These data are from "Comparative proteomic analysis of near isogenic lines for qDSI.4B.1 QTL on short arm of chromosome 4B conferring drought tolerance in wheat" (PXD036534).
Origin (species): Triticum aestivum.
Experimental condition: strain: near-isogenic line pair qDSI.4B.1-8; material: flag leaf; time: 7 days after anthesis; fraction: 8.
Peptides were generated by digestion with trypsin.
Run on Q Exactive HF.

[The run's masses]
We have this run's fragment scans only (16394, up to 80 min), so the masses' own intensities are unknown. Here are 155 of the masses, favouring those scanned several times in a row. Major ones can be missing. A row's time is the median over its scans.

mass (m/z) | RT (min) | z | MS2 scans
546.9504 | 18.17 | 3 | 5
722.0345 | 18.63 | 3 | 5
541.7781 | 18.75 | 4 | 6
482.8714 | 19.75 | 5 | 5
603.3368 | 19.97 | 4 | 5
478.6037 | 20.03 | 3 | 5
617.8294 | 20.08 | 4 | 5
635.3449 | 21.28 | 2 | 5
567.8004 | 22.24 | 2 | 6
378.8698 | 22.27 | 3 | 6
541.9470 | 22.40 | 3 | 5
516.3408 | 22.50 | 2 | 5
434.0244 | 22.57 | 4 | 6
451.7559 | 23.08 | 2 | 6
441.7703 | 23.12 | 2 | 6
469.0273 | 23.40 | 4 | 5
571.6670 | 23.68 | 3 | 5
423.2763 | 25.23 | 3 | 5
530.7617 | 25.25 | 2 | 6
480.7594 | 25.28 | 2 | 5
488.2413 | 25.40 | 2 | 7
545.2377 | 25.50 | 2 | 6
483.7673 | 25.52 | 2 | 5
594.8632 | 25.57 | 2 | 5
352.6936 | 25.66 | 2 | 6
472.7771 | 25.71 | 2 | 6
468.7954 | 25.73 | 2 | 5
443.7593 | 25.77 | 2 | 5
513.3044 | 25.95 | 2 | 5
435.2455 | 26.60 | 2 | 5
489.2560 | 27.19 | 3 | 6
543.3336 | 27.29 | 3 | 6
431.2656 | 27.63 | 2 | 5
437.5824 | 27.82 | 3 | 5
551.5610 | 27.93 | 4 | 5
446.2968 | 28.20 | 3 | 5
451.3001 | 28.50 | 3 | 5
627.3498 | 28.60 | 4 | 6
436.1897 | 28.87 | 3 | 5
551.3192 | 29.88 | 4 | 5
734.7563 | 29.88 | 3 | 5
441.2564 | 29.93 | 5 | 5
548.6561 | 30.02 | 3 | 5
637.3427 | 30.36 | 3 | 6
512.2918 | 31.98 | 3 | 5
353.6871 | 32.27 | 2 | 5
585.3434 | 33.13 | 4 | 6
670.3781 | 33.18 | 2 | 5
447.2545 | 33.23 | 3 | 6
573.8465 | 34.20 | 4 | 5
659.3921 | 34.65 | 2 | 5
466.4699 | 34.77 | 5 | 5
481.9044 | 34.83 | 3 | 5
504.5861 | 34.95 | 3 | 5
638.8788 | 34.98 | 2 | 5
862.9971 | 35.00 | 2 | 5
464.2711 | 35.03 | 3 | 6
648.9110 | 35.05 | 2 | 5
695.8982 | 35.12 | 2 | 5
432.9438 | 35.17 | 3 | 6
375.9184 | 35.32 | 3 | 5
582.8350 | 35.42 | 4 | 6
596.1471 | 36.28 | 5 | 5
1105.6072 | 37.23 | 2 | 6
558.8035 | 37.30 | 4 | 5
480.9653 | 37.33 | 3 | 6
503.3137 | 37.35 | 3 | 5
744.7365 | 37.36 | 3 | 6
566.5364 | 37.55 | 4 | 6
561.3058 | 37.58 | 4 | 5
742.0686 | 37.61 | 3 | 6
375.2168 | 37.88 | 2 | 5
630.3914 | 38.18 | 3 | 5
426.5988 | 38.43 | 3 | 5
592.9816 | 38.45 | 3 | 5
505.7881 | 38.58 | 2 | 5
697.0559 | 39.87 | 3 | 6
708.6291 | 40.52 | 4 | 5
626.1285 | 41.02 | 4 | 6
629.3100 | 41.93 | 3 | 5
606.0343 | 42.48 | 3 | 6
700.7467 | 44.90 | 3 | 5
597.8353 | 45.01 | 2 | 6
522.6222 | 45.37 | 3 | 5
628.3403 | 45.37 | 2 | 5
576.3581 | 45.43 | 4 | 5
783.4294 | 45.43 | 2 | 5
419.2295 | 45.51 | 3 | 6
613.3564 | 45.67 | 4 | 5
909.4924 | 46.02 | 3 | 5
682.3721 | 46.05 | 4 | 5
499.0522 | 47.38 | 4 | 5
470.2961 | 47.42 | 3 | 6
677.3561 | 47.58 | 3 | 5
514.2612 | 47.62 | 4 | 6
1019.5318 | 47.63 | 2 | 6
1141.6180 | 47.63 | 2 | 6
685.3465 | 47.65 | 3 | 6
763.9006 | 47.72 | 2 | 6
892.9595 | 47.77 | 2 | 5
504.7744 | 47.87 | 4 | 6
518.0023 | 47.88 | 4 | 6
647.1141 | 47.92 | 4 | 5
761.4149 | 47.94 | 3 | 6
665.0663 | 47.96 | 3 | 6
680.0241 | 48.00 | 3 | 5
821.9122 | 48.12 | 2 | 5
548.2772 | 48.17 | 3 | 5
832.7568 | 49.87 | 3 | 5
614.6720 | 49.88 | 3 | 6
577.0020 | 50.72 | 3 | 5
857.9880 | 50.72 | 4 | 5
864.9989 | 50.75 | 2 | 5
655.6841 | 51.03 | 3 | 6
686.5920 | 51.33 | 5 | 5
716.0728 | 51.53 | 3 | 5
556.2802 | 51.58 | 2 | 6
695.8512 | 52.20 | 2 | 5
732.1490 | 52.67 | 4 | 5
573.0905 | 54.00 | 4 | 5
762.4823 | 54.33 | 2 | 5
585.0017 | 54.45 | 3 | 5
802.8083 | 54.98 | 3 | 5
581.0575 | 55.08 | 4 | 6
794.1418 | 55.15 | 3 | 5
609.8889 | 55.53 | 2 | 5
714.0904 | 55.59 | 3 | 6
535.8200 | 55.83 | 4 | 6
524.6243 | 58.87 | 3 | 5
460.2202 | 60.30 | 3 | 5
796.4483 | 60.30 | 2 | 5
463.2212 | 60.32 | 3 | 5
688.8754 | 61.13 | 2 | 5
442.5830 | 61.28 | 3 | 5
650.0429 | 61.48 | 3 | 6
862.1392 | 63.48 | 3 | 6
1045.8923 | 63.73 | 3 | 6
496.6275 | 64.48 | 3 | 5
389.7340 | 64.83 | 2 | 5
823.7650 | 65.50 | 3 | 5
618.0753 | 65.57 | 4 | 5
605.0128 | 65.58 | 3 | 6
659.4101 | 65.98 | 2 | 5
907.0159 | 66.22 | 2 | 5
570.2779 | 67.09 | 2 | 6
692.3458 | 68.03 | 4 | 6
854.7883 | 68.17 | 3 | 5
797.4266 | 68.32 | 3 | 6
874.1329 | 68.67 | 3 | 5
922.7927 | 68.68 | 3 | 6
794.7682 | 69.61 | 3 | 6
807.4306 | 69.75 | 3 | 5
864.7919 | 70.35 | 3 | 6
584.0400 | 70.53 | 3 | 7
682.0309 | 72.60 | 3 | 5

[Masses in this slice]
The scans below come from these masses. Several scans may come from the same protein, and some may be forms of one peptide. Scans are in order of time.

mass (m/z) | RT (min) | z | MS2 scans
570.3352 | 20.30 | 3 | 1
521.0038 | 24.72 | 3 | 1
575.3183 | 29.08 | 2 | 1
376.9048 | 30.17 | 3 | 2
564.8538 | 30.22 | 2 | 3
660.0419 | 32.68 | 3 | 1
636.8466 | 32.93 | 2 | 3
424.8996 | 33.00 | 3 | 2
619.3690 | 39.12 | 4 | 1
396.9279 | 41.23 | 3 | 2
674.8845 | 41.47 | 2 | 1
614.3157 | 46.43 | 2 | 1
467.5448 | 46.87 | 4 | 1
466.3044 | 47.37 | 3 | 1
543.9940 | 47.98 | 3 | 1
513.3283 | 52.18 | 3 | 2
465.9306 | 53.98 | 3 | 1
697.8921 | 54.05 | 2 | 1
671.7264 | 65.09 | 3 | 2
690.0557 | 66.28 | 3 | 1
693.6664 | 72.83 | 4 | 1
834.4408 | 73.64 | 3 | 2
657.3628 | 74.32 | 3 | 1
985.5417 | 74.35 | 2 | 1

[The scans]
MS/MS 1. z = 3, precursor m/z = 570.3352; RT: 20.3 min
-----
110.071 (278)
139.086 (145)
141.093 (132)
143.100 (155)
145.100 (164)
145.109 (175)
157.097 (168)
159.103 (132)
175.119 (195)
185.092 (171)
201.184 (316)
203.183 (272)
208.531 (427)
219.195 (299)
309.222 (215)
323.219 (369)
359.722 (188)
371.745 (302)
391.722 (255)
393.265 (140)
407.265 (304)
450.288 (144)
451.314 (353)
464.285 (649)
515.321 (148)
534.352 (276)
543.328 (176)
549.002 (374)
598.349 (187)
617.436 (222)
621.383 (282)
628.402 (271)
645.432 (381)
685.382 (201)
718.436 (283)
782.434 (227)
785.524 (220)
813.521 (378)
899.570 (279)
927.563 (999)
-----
Matches:
* [+304.2054]-RAIPANPSM[+15.9949]K[+304.2054]	99%
Source protein: PPIase cyclophilin-type domain-containing protein (CFC21_029122, A0A9R1ERY3)
Labelled peaks:
mz,ion
157.097,PS-CO internal
185.092,PS internal
323.219,b3^2
359.722,y4-CH4SO^2
371.745,b4^2
391.722,y4^2
407.265,b5^2
451.314,y1
464.285,b6^2
515.321,b2-NH3
534.352,y2-CH4SO
549.002,prec-CH4SO^3
598.349,y2
617.436,a3
621.383,y3-CH4SO
628.402,b3-NH3
645.432,b3
685.382,y3
718.436,y4-CH4SO
782.434,y4
785.524,a5
813.521,b5
899.570,a6
927.563,b6

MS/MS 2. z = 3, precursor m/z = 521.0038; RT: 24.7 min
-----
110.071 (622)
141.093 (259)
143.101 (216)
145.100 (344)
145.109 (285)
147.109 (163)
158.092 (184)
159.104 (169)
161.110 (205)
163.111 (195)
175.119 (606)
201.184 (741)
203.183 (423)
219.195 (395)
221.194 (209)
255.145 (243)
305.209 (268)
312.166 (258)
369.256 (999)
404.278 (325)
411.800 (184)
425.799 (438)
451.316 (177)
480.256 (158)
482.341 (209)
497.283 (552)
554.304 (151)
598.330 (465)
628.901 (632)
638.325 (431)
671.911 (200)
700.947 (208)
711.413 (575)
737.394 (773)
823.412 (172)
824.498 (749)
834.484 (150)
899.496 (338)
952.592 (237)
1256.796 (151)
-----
Matches:
* [+304.2054]-K[+304.2054]IITPAGPR	85%
* other	15%
Source protein: Translation initiation factor IF-2, chloroplastic (CFC21_109330, A0A9R1MKC8)
Labelled peaks:
mz,ion
158.092,y1-NH3
175.119,y1
255.145,y2-NH3
305.209,tag ion
312.166,y3-NH3
369.256,b1^2
425.799,b2^2
480.256,y5-NH3
482.341,b3^2
497.283,y5
598.330,y6
711.413,y7
824.498,y8

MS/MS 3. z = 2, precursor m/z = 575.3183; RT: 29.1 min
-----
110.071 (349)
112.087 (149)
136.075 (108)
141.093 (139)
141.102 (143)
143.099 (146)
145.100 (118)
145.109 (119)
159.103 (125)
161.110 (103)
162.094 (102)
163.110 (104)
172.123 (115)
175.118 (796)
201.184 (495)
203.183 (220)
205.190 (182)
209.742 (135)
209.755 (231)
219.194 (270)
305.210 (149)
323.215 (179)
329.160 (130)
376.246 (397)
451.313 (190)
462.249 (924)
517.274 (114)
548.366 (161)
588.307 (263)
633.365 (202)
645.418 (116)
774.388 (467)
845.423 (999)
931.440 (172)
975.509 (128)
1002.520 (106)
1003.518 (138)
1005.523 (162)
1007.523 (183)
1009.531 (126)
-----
Matches:
* [+304.2054]-AWAAGVDR	95%
Source protein: Uncharacterized protein (A0A1D5UK17)
Labelled peaks:
mz,ion
112.087,imm. R-NH3
175.118,y1
305.210,tag ion
329.160,WAA internal
376.246,b1
517.274,y5
588.307,y6
633.365,b3
774.388,y7
975.509,b7

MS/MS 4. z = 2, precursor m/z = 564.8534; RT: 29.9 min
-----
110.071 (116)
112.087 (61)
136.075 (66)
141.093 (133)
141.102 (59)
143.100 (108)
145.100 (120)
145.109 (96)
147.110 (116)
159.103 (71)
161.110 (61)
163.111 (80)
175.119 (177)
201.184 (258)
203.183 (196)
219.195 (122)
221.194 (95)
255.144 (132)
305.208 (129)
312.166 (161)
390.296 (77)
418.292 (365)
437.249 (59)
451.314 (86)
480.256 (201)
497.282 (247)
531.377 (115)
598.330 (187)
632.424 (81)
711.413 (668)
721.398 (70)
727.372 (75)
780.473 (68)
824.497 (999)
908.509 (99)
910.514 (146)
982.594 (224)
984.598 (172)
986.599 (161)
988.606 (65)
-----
Against scan 2, the neutral mass is about 432.30 Da lighter. The peaks in common include scan 2's y1, y5, y6 and y7.
Matches:
* [+304.2054]-IITPAGPR	95%
Source protein: Translation initiation factor IF-2, chloroplastic (CFC21_109330, A0A9R1MKC8)
Labelled peaks:
mz,ion
112.087,imm. R-NH3
175.119,y1
255.144,y2-NH3
312.166,y3-NH3
418.292,b1
480.256,y5-NH3
497.282,y5
531.377,b2
598.330,y6
632.424,b3
711.413,y7

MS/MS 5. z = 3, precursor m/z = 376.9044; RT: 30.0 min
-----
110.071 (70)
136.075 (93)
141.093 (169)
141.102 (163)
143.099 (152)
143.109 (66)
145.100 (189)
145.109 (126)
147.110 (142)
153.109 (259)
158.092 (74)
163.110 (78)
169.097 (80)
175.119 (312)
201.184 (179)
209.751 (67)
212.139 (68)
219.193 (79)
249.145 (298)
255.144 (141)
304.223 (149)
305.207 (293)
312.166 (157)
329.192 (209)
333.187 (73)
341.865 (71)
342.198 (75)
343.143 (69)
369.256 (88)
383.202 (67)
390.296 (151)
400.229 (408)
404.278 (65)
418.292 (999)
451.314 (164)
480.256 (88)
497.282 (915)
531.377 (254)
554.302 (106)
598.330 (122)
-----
The same neutral mass as scan 4, at another charge and at about the same time. Shared peaks include scan 4's b1, b2, y1, y5 and y6.
Matches:
* [+304.2054]-IITPAGPR	60%
* [+304.2054]-LLTPQPR	40%
Source protein: Translation initiation factor IF-2, chloroplastic (CFC21_109330, A0A9R1MKC8), if the peptide is right
Labelled peaks (first sequence):
mz,ion
141.102,PA-CO internal
158.092,y1-NH3
169.097,PA internal
175.119,y1
249.145,y5^2
255.144,y2-NH3
312.166,y3-NH3
329.192,y3
383.202,y4-NH3
390.296,a1
400.229,y4
418.292,b1
480.256,y5-NH3
497.282,y5
531.377,b2
598.330,y6

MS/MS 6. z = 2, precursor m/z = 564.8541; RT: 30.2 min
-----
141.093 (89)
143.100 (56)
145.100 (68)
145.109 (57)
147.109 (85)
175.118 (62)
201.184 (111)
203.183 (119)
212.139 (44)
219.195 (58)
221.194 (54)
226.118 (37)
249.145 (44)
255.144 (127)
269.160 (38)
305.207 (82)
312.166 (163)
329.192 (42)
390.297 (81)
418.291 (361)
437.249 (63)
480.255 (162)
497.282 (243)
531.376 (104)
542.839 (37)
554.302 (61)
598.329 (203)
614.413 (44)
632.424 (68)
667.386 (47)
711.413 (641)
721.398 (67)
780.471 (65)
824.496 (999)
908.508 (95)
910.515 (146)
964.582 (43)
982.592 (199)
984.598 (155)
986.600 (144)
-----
The same precursor as scan 4 and at about the same time. Recurring here: that scan's b1, b2, b3, y1, y5, y6 and y7.
Matches:
* [+304.2054]-IITPAGPR	98%
Source protein: Translation initiation factor IF-2, chloroplastic (CFC21_109330, A0A9R1MKC8)
Labelled peaks:
mz,ion
175.118,y1
226.118,PAG internal
249.145,y5^2
255.144,y2-NH3
312.166,y3-NH3
329.192,y3
390.297,a1
418.291,b1
480.255,y5-NH3
497.282,y5
531.376,b2
598.329,y6
614.413,b3-H2O
632.424,b3
711.413,y7

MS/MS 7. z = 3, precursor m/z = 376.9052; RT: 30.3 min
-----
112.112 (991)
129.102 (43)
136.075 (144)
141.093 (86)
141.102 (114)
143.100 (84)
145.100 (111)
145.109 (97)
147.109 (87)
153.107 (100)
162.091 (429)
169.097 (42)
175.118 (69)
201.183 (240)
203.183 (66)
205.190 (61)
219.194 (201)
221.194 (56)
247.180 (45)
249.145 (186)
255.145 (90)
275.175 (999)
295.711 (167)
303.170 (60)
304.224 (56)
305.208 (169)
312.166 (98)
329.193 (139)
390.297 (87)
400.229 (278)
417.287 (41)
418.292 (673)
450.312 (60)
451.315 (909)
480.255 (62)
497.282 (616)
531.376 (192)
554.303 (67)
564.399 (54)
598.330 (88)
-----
The same neutral mass as scan 6, at another charge and at about the same time. Recurring here: that scan's b1, b2, y1, y3, y5, y5^2 and y6.
Matches:
* [+304.2054]-IITPAGPR	99%
Source protein: Translation initiation factor IF-2, chloroplastic (CFC21_109330, A0A9R1MKC8)
Labelled peaks:
mz,ion
175.118,y1
249.145,y5^2
255.145,y2-NH3
312.166,y3-NH3
329.193,y3
390.297,a1
400.229,y4
418.292,b1
480.255,y5-NH3
497.282,y5
531.376,b2
598.330,y6

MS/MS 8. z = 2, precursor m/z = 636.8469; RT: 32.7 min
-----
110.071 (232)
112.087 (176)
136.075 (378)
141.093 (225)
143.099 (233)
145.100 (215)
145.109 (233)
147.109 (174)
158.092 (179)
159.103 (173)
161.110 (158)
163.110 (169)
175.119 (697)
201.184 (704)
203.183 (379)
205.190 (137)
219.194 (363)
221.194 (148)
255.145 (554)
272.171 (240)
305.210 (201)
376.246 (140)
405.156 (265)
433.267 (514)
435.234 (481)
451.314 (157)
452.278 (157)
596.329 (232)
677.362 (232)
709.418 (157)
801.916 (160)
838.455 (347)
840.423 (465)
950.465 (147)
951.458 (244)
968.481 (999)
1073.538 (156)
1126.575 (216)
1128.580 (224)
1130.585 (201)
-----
Matches:
* [+304.2054]-QYLEYPR	99%
Source protein: PPIase cyclophilin-type domain-containing protein (CFC21_029122, A0A9R1ERY3)
Labelled peaks:
mz,ion
112.087,imm. R-NH3
136.075,imm. Y
158.092,y1-NH3
175.119,y1
255.145,y2-NH3
272.171,y2
305.210,tag ion
433.267,b1
435.234,y3
596.329,b2
677.362,y5
709.418,b3
838.455,b4
840.423,y6

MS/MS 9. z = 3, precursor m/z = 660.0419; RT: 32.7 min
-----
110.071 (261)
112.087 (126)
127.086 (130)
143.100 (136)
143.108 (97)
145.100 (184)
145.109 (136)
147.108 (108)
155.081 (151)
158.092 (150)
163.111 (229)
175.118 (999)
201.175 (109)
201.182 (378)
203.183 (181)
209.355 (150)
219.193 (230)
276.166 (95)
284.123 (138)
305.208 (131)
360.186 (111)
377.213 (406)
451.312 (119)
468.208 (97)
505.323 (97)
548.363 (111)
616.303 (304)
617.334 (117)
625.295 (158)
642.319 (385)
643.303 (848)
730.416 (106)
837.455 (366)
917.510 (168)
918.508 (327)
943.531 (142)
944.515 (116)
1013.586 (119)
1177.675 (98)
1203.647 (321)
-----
Matches:
* [+304.2054]-TVNRPYGGVLSGQAVR	90%
Source protein: Uncharacterized protein (LOC123189432, A0A1D5THS1)
Labelled peaks:
mz,ion
112.087,imm. R-NH3
158.092,y1-NH3
175.118,y1
505.323,b2
617.334,y6
730.416,y7
943.531,y10
1203.647,y12

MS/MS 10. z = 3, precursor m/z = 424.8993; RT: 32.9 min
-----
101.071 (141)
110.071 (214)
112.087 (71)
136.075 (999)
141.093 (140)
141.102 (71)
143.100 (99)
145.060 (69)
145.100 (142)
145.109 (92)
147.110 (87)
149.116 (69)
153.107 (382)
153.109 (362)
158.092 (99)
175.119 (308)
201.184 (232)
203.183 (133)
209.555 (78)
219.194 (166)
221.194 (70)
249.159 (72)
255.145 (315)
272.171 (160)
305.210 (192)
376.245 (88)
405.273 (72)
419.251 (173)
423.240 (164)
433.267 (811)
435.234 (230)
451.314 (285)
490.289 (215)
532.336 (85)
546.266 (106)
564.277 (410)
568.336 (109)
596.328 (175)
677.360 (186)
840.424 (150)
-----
Same neutral mass as scan 8, in a different charge state and at about the same time. The peaks in common include that scan's b1, b2, y1, y2, y3, y5 and y6.
Matches:
* [+304.2054]-QYLEYPR	99%
Source protein: PPIase cyclophilin-type domain-containing protein (CFC21_029122, A0A9R1ERY3)
Labelled peaks:
mz,ion
101.071,imm. Q
112.087,imm. R-NH3
136.075,imm. Y
158.092,y1-NH3
175.119,y1
255.145,y2-NH3
272.171,y2
305.210,tag ion
405.273,a1
433.267,b1
435.234,y3
546.266,y4-H2O
564.277,y4
568.336,a2
596.328,b2
677.360,y5
840.424,y6

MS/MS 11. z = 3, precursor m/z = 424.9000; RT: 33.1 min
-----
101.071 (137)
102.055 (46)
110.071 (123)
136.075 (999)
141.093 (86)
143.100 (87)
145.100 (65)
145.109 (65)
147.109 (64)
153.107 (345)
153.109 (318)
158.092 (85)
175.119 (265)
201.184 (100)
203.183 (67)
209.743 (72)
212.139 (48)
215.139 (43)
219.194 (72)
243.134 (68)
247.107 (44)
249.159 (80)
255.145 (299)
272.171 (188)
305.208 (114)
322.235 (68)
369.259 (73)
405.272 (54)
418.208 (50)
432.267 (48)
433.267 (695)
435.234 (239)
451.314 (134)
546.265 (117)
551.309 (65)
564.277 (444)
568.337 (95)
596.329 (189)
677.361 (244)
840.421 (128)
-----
Same neutral mass as scan 8, in a different charge state and at about the same time. Recurring here: scan 8's b1, b2, y1, y2, y3, y5 and y6.
Matches:
* [+304.2054]-QYLEYPR	99%
Source protein: PPIase cyclophilin-type domain-containing protein (CFC21_029122, A0A9R1ERY3)
Labelled peaks:
mz,ion
101.071,imm. Q
102.055,imm. E
136.075,imm. Y
158.092,y1-NH3
175.119,y1
215.139,LE-CO internal
243.134,LE internal
255.145,y2-NH3
272.171,y2
405.272,a1
418.208,y3-NH3
433.267,b1
435.234,y3
546.265,y4-H2O
564.277,y4
568.337,a2
596.329,b2
677.361,y5
840.421,y6

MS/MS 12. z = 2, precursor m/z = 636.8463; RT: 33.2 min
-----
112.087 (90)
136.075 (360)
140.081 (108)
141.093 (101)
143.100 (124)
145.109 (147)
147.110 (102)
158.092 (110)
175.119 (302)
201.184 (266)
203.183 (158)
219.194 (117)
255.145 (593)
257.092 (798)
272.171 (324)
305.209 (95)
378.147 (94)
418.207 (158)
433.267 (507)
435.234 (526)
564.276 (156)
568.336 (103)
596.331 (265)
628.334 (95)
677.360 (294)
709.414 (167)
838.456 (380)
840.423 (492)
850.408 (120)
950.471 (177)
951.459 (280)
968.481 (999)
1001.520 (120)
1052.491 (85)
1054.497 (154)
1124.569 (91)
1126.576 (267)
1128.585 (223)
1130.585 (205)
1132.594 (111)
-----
The same neutral mass as scan 11, in a different charge state and at about the same time. Recurring here: that scan's b1, b2, y1, y2, y3, y4, y5 and y6.
Matches:
* [+304.2054]-QYLEYPR	99%
Source protein: PPIase cyclophilin-type domain-containing protein (CFC21_029122, A0A9R1ERY3)
Labelled peaks:
mz,ion
112.087,imm. R-NH3
136.075,imm. Y
158.092,y1-NH3
175.119,y1
255.145,y2-NH3
272.171,y2
418.207,y3-NH3
433.267,b1
435.234,y3
564.276,y4
568.336,a2
596.331,b2
628.334,prec-NH3^2
677.360,y5
709.414,b3
838.456,b4
840.423,y6
1001.520,b5

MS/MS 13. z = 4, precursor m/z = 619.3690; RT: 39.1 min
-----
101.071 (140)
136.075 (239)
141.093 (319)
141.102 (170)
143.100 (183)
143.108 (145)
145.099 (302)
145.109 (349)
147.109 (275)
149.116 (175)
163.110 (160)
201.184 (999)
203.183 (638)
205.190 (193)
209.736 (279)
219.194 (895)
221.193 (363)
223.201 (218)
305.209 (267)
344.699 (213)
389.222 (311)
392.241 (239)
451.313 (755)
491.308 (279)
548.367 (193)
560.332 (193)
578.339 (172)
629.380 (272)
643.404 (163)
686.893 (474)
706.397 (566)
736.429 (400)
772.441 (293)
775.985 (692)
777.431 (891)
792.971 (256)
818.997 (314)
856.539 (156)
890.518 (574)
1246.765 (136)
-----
Matches:
* [+304.2054]-SVSQAIIVDSETGK[+304.2054]K[+304.2054]	99%
Source protein: PPIase cyclophilin-type domain-containing protein (CFC21_029122, A0A9R1ERY3)
Labelled peaks:
mz,ion
101.071,imm. Q
305.209,tag ion
392.241,b1
451.313,y1
491.308,b2
560.332,b3-H2O
578.339,b3
629.380,y6^2
686.893,y7^2
706.397,b4
736.429,y8^2
777.431,b5
792.971,y9^2
890.518,b6

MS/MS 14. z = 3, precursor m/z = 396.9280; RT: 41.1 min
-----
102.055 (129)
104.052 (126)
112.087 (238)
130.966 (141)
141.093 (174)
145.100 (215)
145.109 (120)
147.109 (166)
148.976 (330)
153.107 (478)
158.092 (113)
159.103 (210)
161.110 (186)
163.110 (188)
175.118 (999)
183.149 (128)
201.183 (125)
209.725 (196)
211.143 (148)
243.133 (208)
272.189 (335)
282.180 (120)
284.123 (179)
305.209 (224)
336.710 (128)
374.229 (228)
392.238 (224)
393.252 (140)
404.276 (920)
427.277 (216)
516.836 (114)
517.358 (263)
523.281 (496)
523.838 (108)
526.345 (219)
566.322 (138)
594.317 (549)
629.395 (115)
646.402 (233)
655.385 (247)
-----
Matches:
* [+304.2054]-VLEVIRR	80%
* [+304.2054]-VIEVLRR	5%
* [+304.2054]-VLEVLRR	5%
Source protein: hydroxyacylglutathione hydrolase (CFC21_066772, A0A9R1KMW2)
Labelled peaks (first sequence):
mz,ion
102.055,imm. E
112.087,imm. R-NH3
158.092,y1-NH3
175.118,y1
272.189,y4^2
305.209,tag ion
336.710,y5^2
393.252,y6^2
404.276,b1
427.277,y3-NH3
517.358,b2
526.345,y4-NH3
646.402,b3
655.385,y5-NH3

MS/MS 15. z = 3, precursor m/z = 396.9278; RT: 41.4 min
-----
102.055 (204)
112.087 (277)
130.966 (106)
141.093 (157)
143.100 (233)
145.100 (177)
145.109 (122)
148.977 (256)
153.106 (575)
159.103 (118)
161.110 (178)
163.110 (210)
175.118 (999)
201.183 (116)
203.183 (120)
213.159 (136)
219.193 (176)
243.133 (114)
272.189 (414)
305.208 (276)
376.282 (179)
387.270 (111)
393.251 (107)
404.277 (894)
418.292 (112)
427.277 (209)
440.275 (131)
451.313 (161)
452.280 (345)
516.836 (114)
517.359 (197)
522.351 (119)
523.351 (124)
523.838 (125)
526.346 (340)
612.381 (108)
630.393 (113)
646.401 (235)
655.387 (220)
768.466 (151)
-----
Matches:
* [+304.2054]-VLEVIRR	80%
* [+304.2054]-VIEVLRR	5%
* [+304.2054]-VLEVLRR	5%
Source protein: hydroxyacylglutathione hydrolase (CFC21_066772, A0A9R1KMW2)
Labelled peaks (first sequence):
mz,ion
102.055,imm. E
112.087,imm. R-NH3
175.118,y1
213.159,VI internal
243.133,LE internal
272.189,y4^2
305.208,tag ion
376.282,a1
393.251,y6^2
404.277,b1
427.277,y3-NH3
517.359,b2
526.346,y4-NH3
646.401,b3
655.387,y5-NH3
768.466,y6-NH3

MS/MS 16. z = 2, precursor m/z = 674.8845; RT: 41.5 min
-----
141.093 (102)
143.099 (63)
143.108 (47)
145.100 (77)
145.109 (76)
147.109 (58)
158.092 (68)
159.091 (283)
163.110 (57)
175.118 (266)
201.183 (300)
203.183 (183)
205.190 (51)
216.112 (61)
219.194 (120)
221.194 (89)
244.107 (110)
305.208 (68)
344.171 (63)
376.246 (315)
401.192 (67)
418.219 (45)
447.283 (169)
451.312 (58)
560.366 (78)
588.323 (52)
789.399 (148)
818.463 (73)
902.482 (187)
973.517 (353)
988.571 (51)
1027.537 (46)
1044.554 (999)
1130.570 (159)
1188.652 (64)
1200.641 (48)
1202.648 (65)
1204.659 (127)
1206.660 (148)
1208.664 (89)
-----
Matches:
* [+304.2054]-AALNSGIGWR	99%
Source protein: Leucine aminopeptidase (A0A3B6LWC4)
Labelled peaks:
mz,ion
158.092,y1-NH3
159.091,imm. W
175.118,y1
216.112,GW-CO internal
244.107,GW internal
344.171,y2-NH3
376.246,b1
401.192,y3-NH3
418.219,y3
447.283,b2
560.366,b3
588.323,y5
789.399,y7
818.463,b6
902.482,y8
973.517,y9
988.571,b8

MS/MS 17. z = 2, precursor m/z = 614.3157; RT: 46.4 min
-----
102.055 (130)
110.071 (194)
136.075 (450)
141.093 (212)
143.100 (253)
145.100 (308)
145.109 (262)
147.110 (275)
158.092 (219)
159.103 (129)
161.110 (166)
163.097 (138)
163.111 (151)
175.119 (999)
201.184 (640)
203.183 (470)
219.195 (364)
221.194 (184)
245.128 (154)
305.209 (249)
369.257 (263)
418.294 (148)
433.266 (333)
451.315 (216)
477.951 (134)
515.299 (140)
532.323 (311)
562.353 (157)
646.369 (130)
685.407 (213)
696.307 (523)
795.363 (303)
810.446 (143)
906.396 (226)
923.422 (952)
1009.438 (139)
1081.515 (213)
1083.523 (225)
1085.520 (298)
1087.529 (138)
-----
Matches:
* [+304.2054]-QC[+45.9877]NPFLR	98%
Source protein: hydroxyacylglutathione hydrolase (CFC21_066772, A0A9R1KMW2)
Labelled peaks:
mz,ion
158.092,y1-NH3
175.119,y1
433.266,b1
515.299,y4-NH3
532.323,y4
646.369,y5
696.307,b3
795.363,y6

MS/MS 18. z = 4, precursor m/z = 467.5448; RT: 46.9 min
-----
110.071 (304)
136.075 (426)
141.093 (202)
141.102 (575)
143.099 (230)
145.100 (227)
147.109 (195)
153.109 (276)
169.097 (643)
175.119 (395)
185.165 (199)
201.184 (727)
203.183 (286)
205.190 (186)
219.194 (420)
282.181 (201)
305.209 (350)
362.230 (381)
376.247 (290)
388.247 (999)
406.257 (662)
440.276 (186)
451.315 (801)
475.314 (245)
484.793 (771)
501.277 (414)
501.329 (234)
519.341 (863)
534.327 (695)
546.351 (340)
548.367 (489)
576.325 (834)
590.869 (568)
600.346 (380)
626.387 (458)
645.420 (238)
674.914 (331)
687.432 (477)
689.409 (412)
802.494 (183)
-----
Matches:
* [+304.2054]-TLPALVTYRPK[+304.2054]	99%
Source protein: shikimate dehydrogenase (NADP(+)) (LOC123110831, A0A3B6LID5)
Labelled peaks:
mz,ion
136.075,imm. Y
282.181,LPA internal
305.209,tag ion
406.257,b1
451.315,y1
484.793,y5^2
501.329,b2-H2O
519.341,b2
534.327,y6^2
548.367,y2
590.869,y7^2
626.387,y8^2
674.914,y9^2
687.432,b4

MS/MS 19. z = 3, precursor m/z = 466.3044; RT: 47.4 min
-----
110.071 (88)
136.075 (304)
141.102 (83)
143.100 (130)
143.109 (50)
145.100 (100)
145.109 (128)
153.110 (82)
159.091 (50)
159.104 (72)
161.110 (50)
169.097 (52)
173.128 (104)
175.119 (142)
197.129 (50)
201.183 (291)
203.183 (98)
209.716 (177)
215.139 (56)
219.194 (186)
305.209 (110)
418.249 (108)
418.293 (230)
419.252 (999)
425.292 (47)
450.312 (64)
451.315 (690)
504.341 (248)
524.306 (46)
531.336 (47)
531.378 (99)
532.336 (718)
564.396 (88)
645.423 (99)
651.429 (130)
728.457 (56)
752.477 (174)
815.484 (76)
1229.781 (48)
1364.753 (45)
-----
Matches: unknown

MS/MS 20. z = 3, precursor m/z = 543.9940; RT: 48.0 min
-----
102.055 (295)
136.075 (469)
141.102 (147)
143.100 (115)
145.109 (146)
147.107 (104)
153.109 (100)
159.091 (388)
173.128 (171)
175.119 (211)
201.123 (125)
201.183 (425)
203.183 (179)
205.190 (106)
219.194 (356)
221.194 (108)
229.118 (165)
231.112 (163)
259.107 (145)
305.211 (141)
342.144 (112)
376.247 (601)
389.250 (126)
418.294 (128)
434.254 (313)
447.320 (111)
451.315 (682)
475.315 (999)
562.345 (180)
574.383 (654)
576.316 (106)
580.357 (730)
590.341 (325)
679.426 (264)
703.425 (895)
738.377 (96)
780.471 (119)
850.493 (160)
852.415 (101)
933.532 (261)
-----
Matches:
* [+304.2054]-AVVEFTVEK[+304.2054]	99%
Source protein: PPIase cyclophilin-type domain-containing protein (CFC21_029122, A0A9R1ERY3)
Labelled peaks:
mz,ion
102.055,imm. E
173.128,TV-CO internal
201.123,TV internal
229.118,VE internal
305.211,tag ion
376.247,b1
447.320,a2
451.315,y1
475.315,b2
562.345,y2-H2O
574.383,b3
580.357,y2
679.426,y3
703.425,b4
780.471,y4
850.493,b5
933.532,b6-H2O
Probable co-eluting peptide: [+304.2054]-EVGWNYADTIR (3+, m/z 543.29): y1 175.119, y3 389.250, b3 590.341, y6 738.377, y7 852.415

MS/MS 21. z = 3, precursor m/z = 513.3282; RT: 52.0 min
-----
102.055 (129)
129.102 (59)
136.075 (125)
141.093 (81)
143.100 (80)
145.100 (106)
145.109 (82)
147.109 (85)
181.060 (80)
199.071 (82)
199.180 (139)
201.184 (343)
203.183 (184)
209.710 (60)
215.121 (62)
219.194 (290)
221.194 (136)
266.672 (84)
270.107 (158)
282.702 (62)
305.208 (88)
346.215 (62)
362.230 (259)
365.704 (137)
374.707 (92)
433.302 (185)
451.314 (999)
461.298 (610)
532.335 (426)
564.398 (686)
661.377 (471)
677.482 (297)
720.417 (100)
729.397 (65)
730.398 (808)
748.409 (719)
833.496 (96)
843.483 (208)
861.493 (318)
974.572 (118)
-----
Matches:
* [+304.2054]-GVAESILLK[+304.2054]	99%
Source protein: Leucine aminopeptidase (A0A3B6LWC4)
Labelled peaks:
mz,ion
102.055,imm. E
282.702,y2^2
305.208,tag ion
362.230,b1
433.302,a2
451.314,y1
461.298,b2
532.335,b3
564.398,y2
661.377,b4
677.482,y3
720.417,a5
730.398,b5-H2O
748.409,b5
833.496,a6
843.483,b6-H2O
861.493,b6
974.572,b7

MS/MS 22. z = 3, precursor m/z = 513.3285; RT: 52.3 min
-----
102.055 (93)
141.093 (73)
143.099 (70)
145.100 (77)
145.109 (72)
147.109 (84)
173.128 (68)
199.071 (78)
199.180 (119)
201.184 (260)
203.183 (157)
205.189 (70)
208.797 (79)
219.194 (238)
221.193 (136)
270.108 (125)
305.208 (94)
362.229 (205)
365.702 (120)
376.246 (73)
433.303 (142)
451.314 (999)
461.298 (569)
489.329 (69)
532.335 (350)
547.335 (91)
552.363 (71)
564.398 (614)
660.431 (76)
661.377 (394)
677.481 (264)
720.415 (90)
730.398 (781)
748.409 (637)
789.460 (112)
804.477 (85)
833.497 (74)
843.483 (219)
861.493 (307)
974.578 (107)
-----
The same precursor as scan 21 and at about the same time. Recurring here: scan 21's b3, b4, b5, b6, b7, y1, y2 and y3.
Matches:
* [+304.2054]-GVAESILLK[+304.2054]	99%
Source protein: Leucine aminopeptidase (A0A3B6LWC4)
Labelled peaks:
mz,ion
102.055,imm. E
305.208,tag ion
362.229,b1
433.303,a2
451.314,y1
461.298,b2
532.335,b3
564.398,y2
661.377,b4
677.481,y3
720.415,a5
730.398,b5-H2O
748.409,b5
833.497,a6
843.483,b6-H2O
861.493,b6
974.578,b7

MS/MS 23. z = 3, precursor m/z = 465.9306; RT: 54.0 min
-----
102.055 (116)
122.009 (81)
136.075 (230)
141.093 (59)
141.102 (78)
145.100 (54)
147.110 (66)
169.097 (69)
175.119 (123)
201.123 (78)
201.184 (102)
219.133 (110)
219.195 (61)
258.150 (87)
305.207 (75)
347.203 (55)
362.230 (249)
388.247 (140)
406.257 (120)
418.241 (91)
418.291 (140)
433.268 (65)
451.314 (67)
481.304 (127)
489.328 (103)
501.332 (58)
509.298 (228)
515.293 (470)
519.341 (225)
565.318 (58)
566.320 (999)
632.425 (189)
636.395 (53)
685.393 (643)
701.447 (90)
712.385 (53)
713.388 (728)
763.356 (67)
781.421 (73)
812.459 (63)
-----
Matches:
* [+304.2054]-TLLC[+45.9877]VPATAR isolated at M+1	99%
Source protein: shikimate dehydrogenase (NADP(+)) (LOC123110831, A0A3B6LID5)
Labelled peaks:
mz,ion
175.119,y1
258.150,y5^2
347.203,y3
406.257,b1
418.241,y4
501.332,b2-H2O
515.293,y5
519.341,b2
632.425,b3
763.356,y7
781.421,b4

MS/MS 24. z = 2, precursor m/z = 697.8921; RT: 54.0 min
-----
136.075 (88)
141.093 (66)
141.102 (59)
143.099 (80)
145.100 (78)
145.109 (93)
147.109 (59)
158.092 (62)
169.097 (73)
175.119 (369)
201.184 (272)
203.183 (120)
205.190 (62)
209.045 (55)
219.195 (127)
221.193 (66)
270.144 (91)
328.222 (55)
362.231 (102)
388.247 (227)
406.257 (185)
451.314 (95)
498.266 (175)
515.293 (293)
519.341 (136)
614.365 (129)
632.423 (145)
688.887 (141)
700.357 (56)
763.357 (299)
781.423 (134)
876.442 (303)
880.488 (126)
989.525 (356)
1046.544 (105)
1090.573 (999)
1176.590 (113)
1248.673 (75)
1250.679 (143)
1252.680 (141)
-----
Matches:
* [+304.2054]-TLLC[+45.9877]VPATAR	99%
Source protein: shikimate dehydrogenase (NADP(+)) (LOC123110831, A0A3B6LID5)
Labelled peaks:
mz,ion
141.102,PA-CO internal
158.092,y1-NH3
169.097,PA internal
175.119,y1
270.144,PAT internal
406.257,b1
498.266,y5-NH3
515.293,y5
519.341,b2
614.365,y6
632.423,b3
688.887,prec-H2O^2
763.357,y7
781.423,b4
876.442,y8
880.488,b5
989.525,y9

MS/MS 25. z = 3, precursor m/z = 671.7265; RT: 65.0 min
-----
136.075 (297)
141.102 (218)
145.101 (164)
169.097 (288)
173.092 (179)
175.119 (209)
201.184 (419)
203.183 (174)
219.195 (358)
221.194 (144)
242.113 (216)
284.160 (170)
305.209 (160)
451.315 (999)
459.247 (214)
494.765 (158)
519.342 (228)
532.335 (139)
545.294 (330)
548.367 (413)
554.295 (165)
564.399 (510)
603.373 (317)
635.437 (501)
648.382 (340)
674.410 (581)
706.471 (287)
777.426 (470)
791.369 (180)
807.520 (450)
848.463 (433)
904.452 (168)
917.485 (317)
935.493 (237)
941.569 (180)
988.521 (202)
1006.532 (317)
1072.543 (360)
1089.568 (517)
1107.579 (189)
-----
Matches:
* [+304.2054]-TLEEASATVTAALK[+304.2054]	99%
Source protein: Translation initiation factor IF-2, chloroplastic (CFC21_109330, A0A9R1MKC8)
Labelled peaks:
mz,ion
173.092,AT internal
305.209,tag ion
451.315,y1
519.342,b2
564.399,y2
635.437,y3
648.382,b3
706.471,y4
777.426,b4
807.520,y5
848.463,b5
917.485,b6-H2O
935.493,b6
988.521,b7-H2O
1006.532,b7
1089.568,b8-H2O
1107.579,b8

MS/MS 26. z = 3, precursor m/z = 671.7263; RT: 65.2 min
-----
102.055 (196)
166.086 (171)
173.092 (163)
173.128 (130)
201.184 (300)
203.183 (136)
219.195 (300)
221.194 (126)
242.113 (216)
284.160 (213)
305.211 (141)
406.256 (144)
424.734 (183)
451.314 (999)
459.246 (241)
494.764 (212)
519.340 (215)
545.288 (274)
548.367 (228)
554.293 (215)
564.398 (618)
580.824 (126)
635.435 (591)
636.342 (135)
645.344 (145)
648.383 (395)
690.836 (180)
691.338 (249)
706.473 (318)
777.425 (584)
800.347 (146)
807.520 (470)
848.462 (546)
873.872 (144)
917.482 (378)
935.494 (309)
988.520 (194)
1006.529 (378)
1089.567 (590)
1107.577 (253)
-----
Same precursor as scan 25 and at about the same time. Shared peaks include scan 25's b6, b7, b8, y1, y2, y3, y4 and y5.
Matches:
* [+304.2054]-TLEEASATVTAALK[+304.2054]	99%
Source protein: Translation initiation factor IF-2, chloroplastic (CFC21_109330, A0A9R1MKC8)
Labelled peaks:
mz,ion
102.055,imm. E
173.092,AT internal
305.211,tag ion
406.256,b1
451.314,y1
519.340,b2
564.398,y2
635.435,y3
648.383,b3
706.473,y4
777.425,b4
807.520,y5
848.462,b5
917.482,b6-H2O
935.494,b6
988.520,b7-H2O
1006.529,b7
1089.567,b8-H2O
1107.577,b8

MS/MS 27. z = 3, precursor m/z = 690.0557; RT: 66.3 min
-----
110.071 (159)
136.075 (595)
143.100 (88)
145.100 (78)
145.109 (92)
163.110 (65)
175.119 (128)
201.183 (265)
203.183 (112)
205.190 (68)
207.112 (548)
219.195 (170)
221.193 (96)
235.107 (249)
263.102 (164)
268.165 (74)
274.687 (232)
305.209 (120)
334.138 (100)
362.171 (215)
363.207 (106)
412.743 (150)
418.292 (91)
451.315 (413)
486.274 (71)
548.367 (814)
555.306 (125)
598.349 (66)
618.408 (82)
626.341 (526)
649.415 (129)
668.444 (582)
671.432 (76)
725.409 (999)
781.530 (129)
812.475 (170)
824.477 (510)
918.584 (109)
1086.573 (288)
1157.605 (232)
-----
Matches:
* [+304.2054]-SYAVVFDAVYTPK[+304.2054]	99%
Source protein: shikimate dehydrogenase (NADP(+)) (LOC123110831, A0A3B6LID5)
Labelled peaks:
mz,ion
136.075,imm. Y
207.112,YA-CO internal
235.107,YA internal
263.102,FD internal
274.687,y2^2
305.209,tag ion
334.138,FDA internal
362.171,VFD internal
451.315,y1
548.367,y2
555.306,b2
598.349,a3
626.341,b3
649.415,y3
725.409,b4
812.475,y4
824.477,b5
1086.573,b7
1157.605,b8

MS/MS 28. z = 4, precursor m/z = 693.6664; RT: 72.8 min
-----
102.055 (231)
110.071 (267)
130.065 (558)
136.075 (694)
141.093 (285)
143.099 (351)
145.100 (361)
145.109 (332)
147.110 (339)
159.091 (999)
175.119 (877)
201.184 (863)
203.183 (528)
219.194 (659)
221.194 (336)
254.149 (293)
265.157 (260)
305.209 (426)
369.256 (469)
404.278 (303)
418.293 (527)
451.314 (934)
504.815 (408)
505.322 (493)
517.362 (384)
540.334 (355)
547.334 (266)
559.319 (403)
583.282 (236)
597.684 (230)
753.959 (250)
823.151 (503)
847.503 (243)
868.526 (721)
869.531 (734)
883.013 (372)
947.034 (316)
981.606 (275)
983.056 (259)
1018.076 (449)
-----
Matches:
* [+304.2054]-K[+304.2054]AAEAWAALNRLPLVPSVTR	90%
Source protein: REF/SRPP-like protein (CFC21_010695, A0A9R1DKX6)
Labelled peaks:
mz,ion
102.055,imm. E
159.091,imm. W
175.119,y1
305.209,tag ion
369.256,b1^2
504.815,b4^2
540.334,b5^2
559.319,y5
597.684,b11^3
753.959,y14^2
868.526,y8
869.531,y8 13C
947.034,y17^2
981.606,y9
1018.076,y19^2

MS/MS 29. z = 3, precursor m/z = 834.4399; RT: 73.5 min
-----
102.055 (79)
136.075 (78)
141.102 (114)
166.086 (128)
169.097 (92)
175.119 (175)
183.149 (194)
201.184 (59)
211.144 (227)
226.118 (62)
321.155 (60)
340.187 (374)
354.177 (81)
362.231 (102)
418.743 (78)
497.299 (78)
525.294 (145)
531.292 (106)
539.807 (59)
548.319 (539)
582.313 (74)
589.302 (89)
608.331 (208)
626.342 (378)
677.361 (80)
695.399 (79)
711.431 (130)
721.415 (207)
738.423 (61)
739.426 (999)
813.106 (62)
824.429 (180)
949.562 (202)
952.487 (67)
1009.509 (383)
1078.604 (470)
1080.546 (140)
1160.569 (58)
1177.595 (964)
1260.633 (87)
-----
Matches:
* [+304.2054]-GYTLPLEVM[+15.9949]PAGQFEPLYR	99%
Source protein: PPIase cyclophilin-type domain-containing protein (CFC21_029122, A0A9R1ERY3)
Labelled peaks:
mz,ion
102.055,imm. E
136.075,imm. Y
141.102,PA-CO internal
169.097,PA internal
175.119,y1
183.149,LP-CO internal
211.144,LP internal
226.118,PAG internal
321.155,y2-NH3
340.187,PLE internal
354.177,PAGQ internal
362.231,b1
497.299,a2
525.294,b2
531.292,y4-NH3
548.319,y4
589.302,y10^2
608.331,b3-H2O
626.342,b3
677.361,y5
711.431,a4
721.415,b4-H2O
739.426,b4
813.106,prec-CH4SO^3
824.429,y6
949.562,b6
952.487,y7
1009.509,y8
1078.604,b7
1080.546,y9
1160.569,y10-NH3
1177.595,y10
1260.633,y11-CH4SO

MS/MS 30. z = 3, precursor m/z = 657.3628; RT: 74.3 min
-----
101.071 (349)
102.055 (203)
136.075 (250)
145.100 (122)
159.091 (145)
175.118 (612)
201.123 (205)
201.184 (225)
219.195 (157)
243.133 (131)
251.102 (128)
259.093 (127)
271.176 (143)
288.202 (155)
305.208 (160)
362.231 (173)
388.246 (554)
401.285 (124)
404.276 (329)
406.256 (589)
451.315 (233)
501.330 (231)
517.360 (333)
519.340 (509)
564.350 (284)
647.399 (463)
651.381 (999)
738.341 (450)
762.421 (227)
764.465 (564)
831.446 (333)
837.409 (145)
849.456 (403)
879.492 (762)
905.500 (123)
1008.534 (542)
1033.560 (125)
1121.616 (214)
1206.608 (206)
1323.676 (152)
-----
Matches:
* [+304.2054]-TIQN[+0.9840]SLEDISYLLR	99%
Source protein: PPIase cyclophilin-type domain-containing protein (CFC21_029122, A0A9R1ERY3)
Labelled peaks:
mz,ion
101.071,imm. Q
102.055,imm. E
136.075,imm. Y
175.118,y1
201.123,SL internal
243.133,LE internal
251.102,SY internal
271.176,y2-NH3
288.202,y2
401.285,y3
406.256,b1
501.330,b2-H2O
519.340,b2
564.350,y4
647.399,b3
651.381,y5
762.421,b4
764.465,y6
831.446,b5-H2O
849.456,b5
879.492,y7
1008.534,y8
1121.616,y9
1206.608,b8
1323.676,y11

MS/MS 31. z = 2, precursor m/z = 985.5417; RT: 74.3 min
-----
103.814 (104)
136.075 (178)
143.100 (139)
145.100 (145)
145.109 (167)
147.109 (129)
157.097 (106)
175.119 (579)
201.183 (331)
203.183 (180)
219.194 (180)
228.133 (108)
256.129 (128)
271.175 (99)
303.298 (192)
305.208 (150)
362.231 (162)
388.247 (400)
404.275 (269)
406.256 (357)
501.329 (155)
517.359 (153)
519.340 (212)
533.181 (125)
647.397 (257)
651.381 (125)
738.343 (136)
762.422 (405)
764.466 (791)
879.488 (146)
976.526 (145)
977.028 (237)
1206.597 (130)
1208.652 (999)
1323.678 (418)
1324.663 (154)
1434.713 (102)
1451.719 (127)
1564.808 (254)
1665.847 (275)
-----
Same neutral mass as scan 30, in a different charge state and at about the same time. Shared peaks include scan 30's b3, b4, b8, y1, y5, y6, y7 and y11.
Matches:
* [+304.2054]-TIQN[+0.9840]SLEDISYLLR	99%
Source protein: PPIase cyclophilin-type domain-containing protein (CFC21_029122, A0A9R1ERY3)
Labelled peaks:
mz,ion
136.075,imm. Y
175.119,y1
271.175,y2-NH3
305.208,tag ion
406.256,b1
501.329,b2-H2O
519.340,b2
647.397,b3
651.381,y5
762.422,b4
764.466,y6
879.488,y7
976.526,prec-H2O^2
977.028,prec-NH3^2
1206.597,b8
1208.652,y10
1323.678,y11
1434.713,y12-NH3
1451.719,y12
1564.808,y13
1665.847,b12-NH3

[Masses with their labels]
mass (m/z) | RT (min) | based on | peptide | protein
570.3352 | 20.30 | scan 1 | [+304.2054]-RAIPANPSM[+15.9949]K[+304.2054] | PPIase cyclophilin-type domain-containing protein (A0A9R1ERY3)
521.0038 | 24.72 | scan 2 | [+304.2054]-K[+304.2054]IITPAGPR | Translation initiation factor IF-2, chloroplastic (A0A9R1MKC8)
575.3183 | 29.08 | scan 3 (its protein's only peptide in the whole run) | [+304.2054]-AWAAGVDR | Uncharacterized protein (A0A1D5UK17) (rests on one peptide)
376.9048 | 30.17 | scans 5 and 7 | [+304.2054]-IITPAGPR | Translation initiation factor IF-2, chloroplastic (A0A9R1MKC8)
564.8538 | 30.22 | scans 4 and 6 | [+304.2054]-IITPAGPR | Translation initiation factor IF-2, chloroplastic (A0A9R1MKC8)
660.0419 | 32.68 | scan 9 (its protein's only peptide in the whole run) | [+304.2054]-TVNRPYGGVLSGQAVR | Uncharacterized protein (A0A1D5THS1) (rests on one peptide)
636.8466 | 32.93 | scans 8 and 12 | [+304.2054]-QYLEYPR | PPIase cyclophilin-type domain-containing protein (A0A9R1ERY3)
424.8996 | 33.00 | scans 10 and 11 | [+304.2054]-QYLEYPR | PPIase cyclophilin-type domain-containing protein (A0A9R1ERY3)
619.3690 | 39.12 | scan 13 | [+304.2054]-SVSQAIIVDSETGK[+304.2054]K[+304.2054] | PPIase cyclophilin-type domain-containing protein (A0A9R1ERY3)
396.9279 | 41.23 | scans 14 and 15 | [+304.2054]-VLEVIRR (I or L uncertain) | hydroxyacylglutathione hydrolase (A0A9R1KMW2)
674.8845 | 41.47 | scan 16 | [+304.2054]-AALNSGIGWR | Leucine aminopeptidase (A0A3B6LWC4)
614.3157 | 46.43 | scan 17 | [+304.2054]-QC[+45.9877]NPFLR | hydroxyacylglutathione hydrolase (A0A9R1KMW2)
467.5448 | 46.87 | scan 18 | [+304.2054]-TLPALVTYRPK[+304.2054] | shikimate dehydrogenase (NADP(+)) (A0A3B6LID5)
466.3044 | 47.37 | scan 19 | unassigned | -
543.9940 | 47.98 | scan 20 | [+304.2054]-AVVEFTVEK[+304.2054] | PPIase cyclophilin-type domain-containing protein (A0A9R1ERY3)
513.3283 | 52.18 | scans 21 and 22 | [+304.2054]-GVAESILLK[+304.2054] | Leucine aminopeptidase (A0A3B6LWC4)
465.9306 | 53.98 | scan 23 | [+304.2054]-TLLC[+45.9877]VPATAR isolated at M+1 | shikimate dehydrogenase (NADP(+)) (A0A3B6LID5)
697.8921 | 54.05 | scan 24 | [+304.2054]-TLLC[+45.9877]VPATAR | shikimate dehydrogenase (NADP(+)) (A0A3B6LID5)
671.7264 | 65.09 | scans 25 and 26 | [+304.2054]-TLEEASATVTAALK[+304.2054] | Translation initiation factor IF-2, chloroplastic (A0A9R1MKC8)
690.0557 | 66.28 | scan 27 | [+304.2054]-SYAVVFDAVYTPK[+304.2054] | shikimate dehydrogenase (NADP(+)) (A0A3B6LID5)
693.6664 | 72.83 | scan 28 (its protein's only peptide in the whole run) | [+304.2054]-K[+304.2054]AAEAWAALNRLPLVPSVTR | REF/SRPP-like protein (A0A9R1DKX6) (rests on one peptide)
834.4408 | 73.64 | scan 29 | [+304.2054]-GYTLPLEVM[+15.9949]PAGQFEPLYR | PPIase cyclophilin-type domain-containing protein (A0A9R1ERY3)
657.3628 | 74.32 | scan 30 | [+304.2054]-TIQN[+0.9840]SLEDISYLLR | PPIase cyclophilin-type domain-containing protein (A0A9R1ERY3)
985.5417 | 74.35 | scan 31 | [+304.2054]-TIQN[+0.9840]SLEDISYLLR | PPIase cyclophilin-type domain-containing protein (A0A9R1ERY3)

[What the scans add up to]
- Scans 1, 8, 10, 11, 12, 13, 20, 29, 30 and 31: 6 peptides of PPIase cyclophilin-type domain-containing protein (CFC21_029122, A0A9R1ERY3). These scans cover residues 138-161, 259-265, 270-278 and 330-363 of its 478 residues.
- Scans 2, 4, 6, 7, 25 and 26: 3 peptides of Translation initiation factor IF-2, chloroplastic (CFC21_109330, A0A9R1MKC8). These scans cover residues 296-304 and 944-957 of its 963 residues. Scan 5 may belong here too.
- Scans 14, 15 and 17: 2 peptides of hydroxyacylglutathione hydrolase (CFC21_066772, A0A9R1KMW2). These scans cover residues 297-303 and 324-330 of its 335 residues.
- Scans 16, 21 and 22: 2 peptides of Leucine aminopeptidase (A0A3B6LWC4). These scans cover residues 351-360 and 605-613 of its 615 residues.
- Scans 18, 23, 24 and 27: 3 peptides of shikimate dehydrogenase (NADP(+)) (LOC123110831, A0A3B6LID5). These scans cover residues 22-31, 76-86 and 469-481 of its 549 residues.